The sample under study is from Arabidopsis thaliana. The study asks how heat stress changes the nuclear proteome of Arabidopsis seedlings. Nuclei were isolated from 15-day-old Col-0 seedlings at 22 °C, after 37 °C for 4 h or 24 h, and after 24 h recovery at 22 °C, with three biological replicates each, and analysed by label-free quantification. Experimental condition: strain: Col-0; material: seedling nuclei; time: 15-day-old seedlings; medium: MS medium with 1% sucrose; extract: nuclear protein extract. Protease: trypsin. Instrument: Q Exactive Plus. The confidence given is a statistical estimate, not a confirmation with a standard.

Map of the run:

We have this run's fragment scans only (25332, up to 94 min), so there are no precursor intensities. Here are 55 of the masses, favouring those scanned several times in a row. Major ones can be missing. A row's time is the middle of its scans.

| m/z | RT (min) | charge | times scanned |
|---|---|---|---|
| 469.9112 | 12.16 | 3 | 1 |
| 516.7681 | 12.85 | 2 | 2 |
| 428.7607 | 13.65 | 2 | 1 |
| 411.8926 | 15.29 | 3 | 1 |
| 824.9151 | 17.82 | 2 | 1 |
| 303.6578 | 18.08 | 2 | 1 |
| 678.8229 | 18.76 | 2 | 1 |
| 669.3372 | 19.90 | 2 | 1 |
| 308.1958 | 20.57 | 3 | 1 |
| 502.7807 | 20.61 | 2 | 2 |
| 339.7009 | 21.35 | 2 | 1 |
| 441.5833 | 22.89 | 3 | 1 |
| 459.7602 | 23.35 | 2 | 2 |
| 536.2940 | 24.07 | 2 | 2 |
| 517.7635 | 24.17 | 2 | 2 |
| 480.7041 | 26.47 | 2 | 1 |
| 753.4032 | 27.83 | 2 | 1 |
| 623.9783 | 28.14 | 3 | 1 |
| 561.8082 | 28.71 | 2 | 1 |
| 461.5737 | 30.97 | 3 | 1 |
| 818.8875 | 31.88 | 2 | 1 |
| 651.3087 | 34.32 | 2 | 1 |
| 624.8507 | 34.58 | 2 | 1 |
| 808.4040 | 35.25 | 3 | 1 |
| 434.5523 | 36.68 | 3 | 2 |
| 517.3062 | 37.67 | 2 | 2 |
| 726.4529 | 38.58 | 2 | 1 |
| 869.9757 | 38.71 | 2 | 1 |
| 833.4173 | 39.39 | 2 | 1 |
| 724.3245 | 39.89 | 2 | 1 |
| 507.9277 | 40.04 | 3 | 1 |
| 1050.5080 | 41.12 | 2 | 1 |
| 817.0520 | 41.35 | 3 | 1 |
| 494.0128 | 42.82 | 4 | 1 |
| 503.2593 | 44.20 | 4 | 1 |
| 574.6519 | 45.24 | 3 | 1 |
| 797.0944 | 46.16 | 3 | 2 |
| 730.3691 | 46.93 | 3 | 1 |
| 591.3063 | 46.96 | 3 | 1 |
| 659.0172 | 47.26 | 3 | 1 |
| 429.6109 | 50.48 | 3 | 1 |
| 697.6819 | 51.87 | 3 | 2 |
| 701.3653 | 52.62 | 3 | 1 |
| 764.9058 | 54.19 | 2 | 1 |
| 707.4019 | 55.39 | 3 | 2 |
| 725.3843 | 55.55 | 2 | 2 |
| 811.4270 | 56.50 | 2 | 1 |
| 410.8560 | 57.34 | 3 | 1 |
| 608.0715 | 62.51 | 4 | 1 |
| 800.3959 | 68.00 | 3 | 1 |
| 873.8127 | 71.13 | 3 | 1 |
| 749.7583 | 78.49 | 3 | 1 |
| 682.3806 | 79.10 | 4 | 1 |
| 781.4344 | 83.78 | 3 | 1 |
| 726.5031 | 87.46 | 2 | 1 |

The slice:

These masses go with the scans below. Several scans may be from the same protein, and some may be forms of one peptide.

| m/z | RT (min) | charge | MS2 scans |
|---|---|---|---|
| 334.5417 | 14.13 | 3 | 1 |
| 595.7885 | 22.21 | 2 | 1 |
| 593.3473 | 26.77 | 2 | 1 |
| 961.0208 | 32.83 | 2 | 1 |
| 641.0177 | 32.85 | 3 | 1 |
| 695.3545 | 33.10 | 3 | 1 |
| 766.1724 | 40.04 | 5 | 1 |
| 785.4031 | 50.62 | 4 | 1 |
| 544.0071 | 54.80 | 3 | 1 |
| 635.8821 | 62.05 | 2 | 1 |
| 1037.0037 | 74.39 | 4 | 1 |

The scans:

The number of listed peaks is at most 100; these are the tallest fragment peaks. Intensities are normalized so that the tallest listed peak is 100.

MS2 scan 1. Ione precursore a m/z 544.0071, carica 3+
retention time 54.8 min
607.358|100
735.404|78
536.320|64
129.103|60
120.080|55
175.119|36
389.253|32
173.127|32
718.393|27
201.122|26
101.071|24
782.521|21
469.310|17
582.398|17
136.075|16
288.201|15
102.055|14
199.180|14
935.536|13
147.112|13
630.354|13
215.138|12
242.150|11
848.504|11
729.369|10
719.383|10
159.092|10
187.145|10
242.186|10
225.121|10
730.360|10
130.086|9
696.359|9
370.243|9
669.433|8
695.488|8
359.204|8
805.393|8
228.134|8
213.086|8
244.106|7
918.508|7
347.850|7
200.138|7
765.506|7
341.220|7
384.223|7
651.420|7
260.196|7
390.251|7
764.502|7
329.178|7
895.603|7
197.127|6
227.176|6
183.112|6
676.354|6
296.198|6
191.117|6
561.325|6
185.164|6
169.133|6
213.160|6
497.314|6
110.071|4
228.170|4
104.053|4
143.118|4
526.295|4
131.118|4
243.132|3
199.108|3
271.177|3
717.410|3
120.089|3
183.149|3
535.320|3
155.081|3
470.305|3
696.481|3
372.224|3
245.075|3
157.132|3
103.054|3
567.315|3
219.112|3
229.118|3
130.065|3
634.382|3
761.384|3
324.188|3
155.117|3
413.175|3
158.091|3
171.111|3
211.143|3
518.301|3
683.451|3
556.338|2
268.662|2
Peptide candidates: {"LKQVLLSLQAFTLR": "99%"}
Peaks accounted for: imm(Q) at 101.071, imm(F) at 120.080, y1-NH3 at 158.091, int. LS-CO at 173.127, y1 at 175.119, int. LS-H2O at 183.112, int. VL-CO at 185.164, int. TL-CO at 187.145, int. AF-CO at 191.117, int. TL-H2O at 197.127, int. LL-CO at 199.180, int. QV-CO at 200.138, int. LS at 201.122, int. VL at 213.160, int. TL at 215.138, int. AF at 219.112, int. LL at 227.176, int. QV at 228.134, int. LQ at 242.150, b2 at 242.186, y4^2 at 268.662, y2-NH3 at 271.177, y2 at 288.201, int. QVL at 341.220, y6-H2O^2 at 359.204, b3 at 370.243, y3-NH3 at 372.224, y3 at 389.253, b4 at 469.310, y4-H2O at 518.301, y4 at 536.320, b5 at 582.398, y5 at 607.358, b6 at 695.488, y6-H2O at 717.410, y6-NH3 at 718.393, y6 at 735.404, b7-H2O at 764.502, b7 at 782.521, y7 at 848.504, b8 at 895.603, y8-NH3 at 918.508, y8 at 935.536

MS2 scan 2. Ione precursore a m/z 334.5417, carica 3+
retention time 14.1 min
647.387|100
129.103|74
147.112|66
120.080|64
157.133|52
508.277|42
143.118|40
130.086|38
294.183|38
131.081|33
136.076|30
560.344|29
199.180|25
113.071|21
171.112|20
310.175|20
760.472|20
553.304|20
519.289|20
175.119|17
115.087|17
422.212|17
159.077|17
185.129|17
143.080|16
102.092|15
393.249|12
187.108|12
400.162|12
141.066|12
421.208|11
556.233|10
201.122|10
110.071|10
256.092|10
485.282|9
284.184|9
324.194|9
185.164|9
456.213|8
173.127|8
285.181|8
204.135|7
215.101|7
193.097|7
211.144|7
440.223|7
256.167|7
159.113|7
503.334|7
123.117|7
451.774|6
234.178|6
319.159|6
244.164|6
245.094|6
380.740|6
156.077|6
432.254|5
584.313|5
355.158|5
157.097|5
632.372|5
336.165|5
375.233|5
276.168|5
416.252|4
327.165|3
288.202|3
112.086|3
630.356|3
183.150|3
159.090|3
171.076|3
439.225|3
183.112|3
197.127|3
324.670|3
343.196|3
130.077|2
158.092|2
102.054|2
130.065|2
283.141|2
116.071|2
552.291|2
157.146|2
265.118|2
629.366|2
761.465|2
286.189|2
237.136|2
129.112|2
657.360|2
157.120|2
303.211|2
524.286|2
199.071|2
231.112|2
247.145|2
Peptide candidates: {"VAALSGSLRK": "99%"}
Peaks accounted for: imm(R-NH3) at 112.086, y1-H2O at 129.103, imm(R) at 129.112, y1-NH3 at 130.086, a2 at 143.118, y1 at 147.112, b2 at 171.112, int. AAL at 256.167, y2-NH3 at 286.189, y2 at 303.211, y6^2 at 324.194, int. AALS at 343.196, y7^2 at 380.740, y8^2 at 416.252, y9^2 at 451.774, y4 at 503.334, y5 at 560.344, y6-H2O at 629.366, y6-NH3 at 630.356, y6 at 647.387, y7 at 760.472

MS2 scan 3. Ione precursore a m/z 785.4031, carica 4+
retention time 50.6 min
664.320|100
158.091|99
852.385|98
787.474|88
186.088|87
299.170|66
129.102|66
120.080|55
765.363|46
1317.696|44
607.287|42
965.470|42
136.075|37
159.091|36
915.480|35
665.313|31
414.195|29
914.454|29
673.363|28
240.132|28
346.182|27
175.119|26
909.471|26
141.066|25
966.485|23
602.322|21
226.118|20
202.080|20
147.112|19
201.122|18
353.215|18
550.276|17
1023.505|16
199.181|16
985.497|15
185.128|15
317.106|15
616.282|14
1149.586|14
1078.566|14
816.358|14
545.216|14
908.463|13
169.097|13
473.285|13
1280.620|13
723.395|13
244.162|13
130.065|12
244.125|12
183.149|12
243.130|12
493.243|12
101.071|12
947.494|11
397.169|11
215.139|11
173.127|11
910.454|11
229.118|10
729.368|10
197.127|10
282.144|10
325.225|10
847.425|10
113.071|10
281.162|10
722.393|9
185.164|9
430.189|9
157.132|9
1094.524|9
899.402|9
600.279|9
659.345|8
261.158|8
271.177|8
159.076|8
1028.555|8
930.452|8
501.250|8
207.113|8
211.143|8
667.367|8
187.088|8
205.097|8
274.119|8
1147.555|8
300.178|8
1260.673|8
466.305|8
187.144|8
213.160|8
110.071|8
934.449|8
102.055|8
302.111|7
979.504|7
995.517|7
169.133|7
Peptide candidates: {"NALDWASRPPNVWADKPAAIISTGGGFGGGR": "99%"}
Peaks accounted for: imm(F) at 120.080, int. AS-H2O at 141.066, int. AL-CO at 157.132, a2 at 158.091, int. AS at 159.076, imm(W) at 159.091, int. PA at 169.097, int. IS-CO at 173.127, y1 at 175.119, int. AL at 185.128, b2 at 186.088, int. IS at 201.122, int. GF at 205.097, int. LD at 229.118, int. PAA at 240.132, a3 at 271.177, int. DW-CO at 274.119, b3-H2O at 281.162, b3-NH3 at 282.144, b3 at 299.170, int. DW at 302.111, y4 at 346.182, b4-NH3 at 397.169, b4 at 414.195, int. PAAII at 466.305, y5 at 493.243, y6 at 550.276, b5 at 600.279, y7 at 607.287, y15^2 at 659.345, y8 at 664.320, y16^2 at 723.395, y9 at 765.363, y10 at 852.385, y19^2 at 909.471, b8 at 914.454, y28^3 at 947.494, y11 at 965.470, b18^2 at 995.517, y12 at 1078.566, y13 at 1149.586, y15 at 1317.696

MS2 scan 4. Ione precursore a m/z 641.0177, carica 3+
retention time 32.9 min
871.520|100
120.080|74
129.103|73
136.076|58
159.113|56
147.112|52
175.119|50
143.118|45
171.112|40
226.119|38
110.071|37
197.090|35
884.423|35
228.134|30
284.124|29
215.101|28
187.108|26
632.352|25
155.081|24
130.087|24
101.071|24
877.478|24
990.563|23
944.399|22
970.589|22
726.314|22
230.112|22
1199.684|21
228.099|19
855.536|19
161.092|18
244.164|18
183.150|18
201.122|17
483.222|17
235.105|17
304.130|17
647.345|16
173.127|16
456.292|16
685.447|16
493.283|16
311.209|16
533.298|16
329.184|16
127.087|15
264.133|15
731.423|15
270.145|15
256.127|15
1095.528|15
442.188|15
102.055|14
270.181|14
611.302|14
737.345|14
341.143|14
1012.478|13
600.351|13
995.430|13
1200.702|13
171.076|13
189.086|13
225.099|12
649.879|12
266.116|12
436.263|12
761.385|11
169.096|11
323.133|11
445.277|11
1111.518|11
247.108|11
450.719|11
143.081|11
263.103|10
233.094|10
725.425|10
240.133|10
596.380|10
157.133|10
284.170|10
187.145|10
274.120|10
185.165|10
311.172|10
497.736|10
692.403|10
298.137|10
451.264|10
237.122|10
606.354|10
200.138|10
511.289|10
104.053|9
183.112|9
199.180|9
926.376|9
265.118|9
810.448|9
Peptide candidates: {"(+42.01)-ATSGTYVTQVPLKGTVEK": "99%"}
Peaks accounted for: imm(Q) at 101.071, imm(E) at 102.055, y1-H2O at 129.103, y1-NH3 at 130.087, imm(Y) at 136.076, y1 at 147.112, a2 at 187.108, b2-H2O at 197.090, b2 at 215.101, b3-H2O at 284.124, b4-H2O at 341.143, y8^2 at 436.263, b5-H2O at 442.188, y5 at 533.298, y11^2 at 600.351, y12^2 at 649.879, y13^2 at 731.423, y15^2 at 810.448, y8 at 871.520, y9 at 970.589, y11 at 1199.684

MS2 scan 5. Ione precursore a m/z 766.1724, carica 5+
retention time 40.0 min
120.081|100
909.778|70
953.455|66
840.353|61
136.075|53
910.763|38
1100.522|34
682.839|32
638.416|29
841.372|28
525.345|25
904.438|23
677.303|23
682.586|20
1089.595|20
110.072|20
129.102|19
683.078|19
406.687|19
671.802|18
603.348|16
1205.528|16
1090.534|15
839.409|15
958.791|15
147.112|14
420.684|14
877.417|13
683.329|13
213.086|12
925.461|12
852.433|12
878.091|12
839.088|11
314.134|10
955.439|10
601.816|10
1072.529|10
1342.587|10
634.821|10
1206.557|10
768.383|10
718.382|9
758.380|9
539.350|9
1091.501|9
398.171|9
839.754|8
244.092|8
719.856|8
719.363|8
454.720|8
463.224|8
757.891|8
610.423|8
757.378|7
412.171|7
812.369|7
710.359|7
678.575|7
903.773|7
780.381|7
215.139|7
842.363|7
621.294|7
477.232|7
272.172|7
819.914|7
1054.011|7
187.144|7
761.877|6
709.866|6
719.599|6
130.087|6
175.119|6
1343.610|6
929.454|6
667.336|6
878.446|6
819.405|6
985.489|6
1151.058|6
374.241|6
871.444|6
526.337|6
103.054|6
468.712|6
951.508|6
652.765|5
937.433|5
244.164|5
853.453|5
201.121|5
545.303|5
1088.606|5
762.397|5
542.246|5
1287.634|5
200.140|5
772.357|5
Peptide candidates: {"YRNENYLFPDTIGHHIQSVTVHDGEWDTQGGIK": "99%"}
Peaks accounted for: imm(H) at 110.072, imm(F) at 120.081, y1-H2O at 129.102, y1-NH3 at 130.087, imm(Y) at 136.075, y1 at 147.112, int. TI-CO at 187.144, int. PD at 213.086, int. TI at 215.139, int. NE at 244.092, int. PDT at 314.134, y4 at 374.241, b6-NH3^2 at 412.171, b6^2 at 420.684, b7-NH3^2 at 468.712, b7^2 at 477.232, b8-NH3^2 at 542.246, y6 at 603.348, y12^2 at 671.802, b5 at 677.303, y7 at 718.382, a6 at 812.369, y23^3 at 839.088, b6 at 840.353, y24^3 at 877.417, y8 at 904.438, y25^3 at 909.778, a7 at 925.461, b15^2 at 929.454, b7 at 953.455, y26^3 at 958.791, y18^2 at 985.489, y19^2 at 1054.011, a8 at 1072.529, y10 at 1090.534, b8 at 1100.522, y21^2 at 1151.058, y11 at 1205.528, y12 at 1342.587

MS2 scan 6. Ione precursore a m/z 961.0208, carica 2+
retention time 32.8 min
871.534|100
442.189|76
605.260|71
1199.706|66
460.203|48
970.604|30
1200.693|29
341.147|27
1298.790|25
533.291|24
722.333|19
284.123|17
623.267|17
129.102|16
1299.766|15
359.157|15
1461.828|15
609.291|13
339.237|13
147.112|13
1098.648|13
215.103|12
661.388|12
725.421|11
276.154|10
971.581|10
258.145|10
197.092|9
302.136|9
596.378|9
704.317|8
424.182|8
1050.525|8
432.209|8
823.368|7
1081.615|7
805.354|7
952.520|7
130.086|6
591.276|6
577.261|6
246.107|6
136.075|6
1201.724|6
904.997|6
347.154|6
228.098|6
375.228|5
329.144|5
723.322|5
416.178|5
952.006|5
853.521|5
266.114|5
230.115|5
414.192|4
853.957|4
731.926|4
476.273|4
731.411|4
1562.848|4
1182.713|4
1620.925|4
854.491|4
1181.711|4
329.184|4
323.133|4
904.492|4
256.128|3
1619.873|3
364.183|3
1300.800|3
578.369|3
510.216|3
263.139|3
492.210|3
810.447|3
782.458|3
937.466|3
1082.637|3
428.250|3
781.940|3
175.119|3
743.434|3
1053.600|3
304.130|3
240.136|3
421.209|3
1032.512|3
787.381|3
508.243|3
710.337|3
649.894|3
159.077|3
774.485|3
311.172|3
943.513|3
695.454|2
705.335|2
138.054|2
The same neutral mass as scan 4, in a different charge state and at about the same time. Shared peaks include scan 4's y1, y5, y8, y9, y11, y12^2, y13^2 and y15^2.
Peptide candidates: {"(+42.01)-ATSGTYVTQVPLKGTVEK": "99%"}
Peaks accounted for: y1-H2O at 129.102, y1-NH3 at 130.086, imm(Y) at 136.075, y1 at 147.112, int. GT at 159.077, b2-H2O at 197.092, b2 at 215.103, int. TSG-H2O at 228.098, int. TQ at 230.115, int. TSG at 246.107, y2-H2O at 258.145, int. YV at 263.139, y2 at 276.154, b3-H2O at 284.123, b3 at 302.136, int. VTQ-H2O at 311.172, int. VTQ at 329.184, int. PLK at 339.237, b4-H2O at 341.147, int. TSGT at 347.154, b4 at 359.157, y3 at 375.228, int. GTYV at 421.209, int. VTQV at 428.250, a5 at 432.209, b5-H2O at 442.189, b5 at 460.203, y4 at 476.273, y5 at 533.291, int. PLKGTV at 596.378, b6-H2O at 605.260, b6 at 623.267, y12^2 at 649.894, y6 at 661.388, b7-H2O at 704.317, b7 at 722.333, y13^2 at 731.411, y7 at 774.485, y14^2 at 781.940, y15^2 at 810.447, b8 at 823.368, y8-H2O at 853.521, y16^2 at 853.957, y8-NH3 at 854.491, y8 at 871.534, y17^2 at 904.492, y17^2 iso1 at 904.997, precursor-H2O^2 at 952.006, precursor-NH3^2 at 952.520, y9 at 970.604, b10-H2O at 1032.512, b10 at 1050.525, y10-NH3 at 1081.615, y10 at 1098.648, y11-H2O at 1181.711, y11-H2O iso1 at 1182.713, y11 at 1199.706, y12 at 1298.790, y13 at 1461.828, y15 at 1619.873

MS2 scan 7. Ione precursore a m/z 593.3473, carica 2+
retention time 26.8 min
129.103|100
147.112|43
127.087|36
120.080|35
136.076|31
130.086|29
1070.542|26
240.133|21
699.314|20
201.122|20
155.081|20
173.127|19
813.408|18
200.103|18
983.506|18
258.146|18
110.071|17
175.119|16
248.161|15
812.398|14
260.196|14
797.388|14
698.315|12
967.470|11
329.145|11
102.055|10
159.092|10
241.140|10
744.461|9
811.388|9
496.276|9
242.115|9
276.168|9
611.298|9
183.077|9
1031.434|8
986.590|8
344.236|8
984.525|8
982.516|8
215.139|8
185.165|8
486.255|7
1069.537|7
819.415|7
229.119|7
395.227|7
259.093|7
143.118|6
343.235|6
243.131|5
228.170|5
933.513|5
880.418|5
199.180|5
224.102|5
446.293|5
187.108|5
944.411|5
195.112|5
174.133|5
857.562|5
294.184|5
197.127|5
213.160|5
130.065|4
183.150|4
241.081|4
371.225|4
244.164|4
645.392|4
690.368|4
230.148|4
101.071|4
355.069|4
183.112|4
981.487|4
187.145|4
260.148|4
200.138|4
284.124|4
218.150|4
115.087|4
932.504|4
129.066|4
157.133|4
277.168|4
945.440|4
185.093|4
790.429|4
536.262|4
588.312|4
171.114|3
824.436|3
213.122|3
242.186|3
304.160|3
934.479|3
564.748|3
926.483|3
Peptide candidates: {"AQEIVQSIVAK": "99%"}
Peaks accounted for: imm(Q) at 101.071, imm(E) at 102.055, y1-H2O at 129.103, y1-NH3 at 130.086, y1 at 147.112, b2-NH3 at 183.077, b2 at 200.103, y2-H2O at 200.138, y2-NH3 at 201.122, y2 at 218.150, b3 at 329.145, y6 at 645.392, y7 at 744.461, y9 at 986.590

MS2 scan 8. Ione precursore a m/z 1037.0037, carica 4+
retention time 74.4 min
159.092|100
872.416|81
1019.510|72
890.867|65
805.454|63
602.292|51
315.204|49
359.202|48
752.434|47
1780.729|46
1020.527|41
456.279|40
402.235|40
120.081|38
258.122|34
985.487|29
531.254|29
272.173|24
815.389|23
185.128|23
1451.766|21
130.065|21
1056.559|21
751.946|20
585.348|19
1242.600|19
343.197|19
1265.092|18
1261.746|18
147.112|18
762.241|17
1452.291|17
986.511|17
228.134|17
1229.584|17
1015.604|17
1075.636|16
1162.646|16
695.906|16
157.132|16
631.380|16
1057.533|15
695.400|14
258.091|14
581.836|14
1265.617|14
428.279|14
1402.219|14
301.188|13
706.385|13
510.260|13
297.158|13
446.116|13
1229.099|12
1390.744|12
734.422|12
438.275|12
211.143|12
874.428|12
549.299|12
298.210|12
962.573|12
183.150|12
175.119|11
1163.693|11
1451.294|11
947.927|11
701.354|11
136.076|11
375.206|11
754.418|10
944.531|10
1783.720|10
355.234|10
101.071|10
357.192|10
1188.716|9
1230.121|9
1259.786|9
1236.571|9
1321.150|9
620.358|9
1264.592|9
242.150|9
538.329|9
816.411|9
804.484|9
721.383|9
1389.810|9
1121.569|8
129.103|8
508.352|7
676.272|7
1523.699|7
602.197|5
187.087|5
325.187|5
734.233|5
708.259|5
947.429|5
Peptide candidates: not identified
Some peaks fit a peptide that may have been co-isolated: VVIEHGAVPIFVQLLASQSDDVREQAVWALGNVAGDSPR (4+), giving y1 at 175.119, y2 at 272.173, y3 at 359.202, y5 at 531.254, y6 at 602.292, y7 at 701.354, b7 at 706.385, b8 at 805.454, y9 at 872.416

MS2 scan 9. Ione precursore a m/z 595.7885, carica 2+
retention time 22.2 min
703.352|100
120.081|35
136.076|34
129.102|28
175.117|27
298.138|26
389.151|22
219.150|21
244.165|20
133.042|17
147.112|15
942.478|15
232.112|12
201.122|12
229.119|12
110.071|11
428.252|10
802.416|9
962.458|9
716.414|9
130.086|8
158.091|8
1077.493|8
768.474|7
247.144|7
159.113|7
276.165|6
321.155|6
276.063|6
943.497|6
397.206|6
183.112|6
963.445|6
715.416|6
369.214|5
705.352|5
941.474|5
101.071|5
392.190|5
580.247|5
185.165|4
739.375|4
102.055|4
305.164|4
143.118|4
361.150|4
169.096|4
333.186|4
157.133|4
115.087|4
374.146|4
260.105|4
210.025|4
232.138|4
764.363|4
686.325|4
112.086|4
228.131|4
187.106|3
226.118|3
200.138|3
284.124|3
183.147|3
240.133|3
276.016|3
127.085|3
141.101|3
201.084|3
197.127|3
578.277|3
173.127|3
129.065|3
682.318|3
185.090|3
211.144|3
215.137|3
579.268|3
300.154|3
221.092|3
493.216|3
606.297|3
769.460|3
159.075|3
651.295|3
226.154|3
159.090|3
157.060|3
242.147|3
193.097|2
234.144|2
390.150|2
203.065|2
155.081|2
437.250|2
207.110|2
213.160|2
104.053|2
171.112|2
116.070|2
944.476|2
Peptide candidates: {"IDC(+57.02)VPLC(+57.02)GTR": "99%"}
Peaks accounted for: imm(R-NH3) at 112.086, imm(C(cam)) at 133.042, y1-NH3 at 158.091, y1 at 175.117, a2 at 201.122, b2 at 229.119, y2 at 276.165, y3 at 333.186, a3 at 361.150, b3 at 389.151, y4 at 493.216, y5 at 606.297, y6-NH3 at 686.325, y6 at 703.352, y7 at 802.416, y8 at 962.458, y9 at 1077.493

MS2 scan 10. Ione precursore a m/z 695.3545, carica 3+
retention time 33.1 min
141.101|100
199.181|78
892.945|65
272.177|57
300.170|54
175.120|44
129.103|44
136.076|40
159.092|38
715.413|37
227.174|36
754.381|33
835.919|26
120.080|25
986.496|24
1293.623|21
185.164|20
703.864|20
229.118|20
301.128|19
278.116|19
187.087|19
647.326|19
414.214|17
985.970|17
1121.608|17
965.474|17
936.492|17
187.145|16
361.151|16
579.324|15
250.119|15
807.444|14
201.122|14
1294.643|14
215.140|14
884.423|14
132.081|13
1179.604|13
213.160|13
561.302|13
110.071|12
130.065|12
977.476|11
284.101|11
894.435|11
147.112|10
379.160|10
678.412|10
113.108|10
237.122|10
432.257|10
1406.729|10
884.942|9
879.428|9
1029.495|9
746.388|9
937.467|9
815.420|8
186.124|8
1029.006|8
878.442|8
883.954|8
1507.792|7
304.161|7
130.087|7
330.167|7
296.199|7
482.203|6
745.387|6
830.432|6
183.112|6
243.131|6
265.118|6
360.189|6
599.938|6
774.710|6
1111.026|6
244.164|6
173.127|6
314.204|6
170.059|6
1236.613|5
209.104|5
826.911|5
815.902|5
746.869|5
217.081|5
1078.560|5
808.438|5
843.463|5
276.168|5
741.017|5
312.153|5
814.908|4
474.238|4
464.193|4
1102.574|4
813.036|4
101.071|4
Peptide candidates: {"IWNYTLGDGKEEVFKER": "99%"}
Peaks accounted for: imm(F) at 120.080, imm(Y) at 136.076, imm(W) at 159.092, y1 at 175.120, int. GK at 186.124, int. TL-CO at 187.145, int. EV-CO at 201.122, int. TL at 215.140, int. EV at 229.118, int. YT-CO at 237.122, int. NY-CO at 250.119, int. YT at 265.118, a2 at 272.177, int. NY at 278.116, b2 at 300.170, int. WN at 301.128, y2 at 304.161, int. NYT-H2O at 361.151, int. NYT at 379.160, b3 at 414.214, y3 at 432.257, int. WNY at 464.193, y9^2 at 561.302, y4 at 579.324, y11^2 at 647.326, y12^2 at 703.864, y13-H2O^2 at 745.387, y13^2 at 754.381, y6 at 807.444, b14^2 at 826.911, b7-H2O at 830.432, y14^2 at 835.919, y15-H2O^2 at 883.954, y15-NH3^2 at 884.423, y15^2 at 892.945, y7 at 936.492, y16-NH3^2 at 977.476, y16^2 at 985.970, y9 at 1121.608, y10 at 1236.613, y11 at 1293.623, y12 at 1406.729, y13 at 1507.792

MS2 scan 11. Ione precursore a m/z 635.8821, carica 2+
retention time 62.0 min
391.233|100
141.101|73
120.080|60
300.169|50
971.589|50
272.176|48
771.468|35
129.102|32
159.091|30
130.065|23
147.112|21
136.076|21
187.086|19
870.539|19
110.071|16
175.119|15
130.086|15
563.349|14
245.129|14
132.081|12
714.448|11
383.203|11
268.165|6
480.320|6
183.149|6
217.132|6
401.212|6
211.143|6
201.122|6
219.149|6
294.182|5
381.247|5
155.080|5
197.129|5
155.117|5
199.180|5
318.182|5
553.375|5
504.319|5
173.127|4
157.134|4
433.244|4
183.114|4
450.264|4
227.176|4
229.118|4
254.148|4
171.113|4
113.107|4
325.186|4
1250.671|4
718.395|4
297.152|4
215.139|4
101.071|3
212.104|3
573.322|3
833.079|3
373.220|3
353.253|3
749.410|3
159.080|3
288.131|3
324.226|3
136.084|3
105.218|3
Peptide candidates: {"IWTVGPLLPFK": "99%"}
Peaks accounted for: imm(F) at 120.080, y1-H2O at 129.102, y1-NH3 at 130.086, y1 at 147.112, int. GP at 155.080, imm(W) at 159.091, int. TV-CO at 173.127, int. TV-H2O at 183.114, int. PL-CO at 183.149, int. LL-CO at 199.180, int. TV at 201.122, int. PL at 211.143, int. PF-CO at 217.132, int. LL at 227.176, int. PF at 245.129, int. VGP at 254.148, int. GPL at 268.165, a2 at 272.176, int. WT at 288.131, y2 at 294.182, b2 at 300.169, int. PLL at 324.226, a3 at 373.220, int. GPLL at 381.247, b3-H2O at 383.203, y3 at 391.233, b3 at 401.212, y4 at 504.319, y6 at 714.448, y7 at 771.468, y8 at 870.539, y9 at 971.589

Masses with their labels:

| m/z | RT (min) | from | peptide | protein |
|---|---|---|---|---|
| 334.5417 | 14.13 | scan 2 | VAALSGSLRK | NQR |
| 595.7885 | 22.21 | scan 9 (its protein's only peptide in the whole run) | IDC(+57.02)VPLC(+57.02)GTR | GASA14 (rests on one peptide) |
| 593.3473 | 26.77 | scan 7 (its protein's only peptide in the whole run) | AQEIVQSIVAK | PER72 (rests on one peptide) |
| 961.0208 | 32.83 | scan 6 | (+42.01)-ATSGTYVTQVPLKGTVEK | Major latex protein, putative (Q9LIN0) |
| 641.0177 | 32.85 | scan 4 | (+42.01)-ATSGTYVTQVPLKGTVEK | Major latex protein, putative (Q9LIN0) |
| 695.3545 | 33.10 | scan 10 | IWNYTLGDGKEEVFKER | Major latex protein, putative (Q9LIN0) |
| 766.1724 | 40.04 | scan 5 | YRNENYLFPDTIGHHIQSVTVHDGEWDTQGGIK | Major latex protein, putative (Q9LIN0) |
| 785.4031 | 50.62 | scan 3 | NALDWASRPPNVWADKPAAIISTGGGFGGGR | NQR |
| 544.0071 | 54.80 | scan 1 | LKQVLLSLQAFTLR | NQR |
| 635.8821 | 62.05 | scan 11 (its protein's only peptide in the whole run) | IWTVGPLLPFK | UGT89C1 (rests on one peptide) |
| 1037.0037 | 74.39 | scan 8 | no label | - |

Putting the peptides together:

- Scans 1, 2 and 3: 3 peptides of NADPH:quinone oxidoreductase (NQR, Q9LK88). These scans cover residues 13-22, 101-131 and 179-192 of its 196 residues.
- Scans 4, 5, 6 and 10: 3 peptides of Major latex protein, putative (At3g26450, Q9LIN0). These scans cover residues 2-19 and 24-73 of its 152 residues.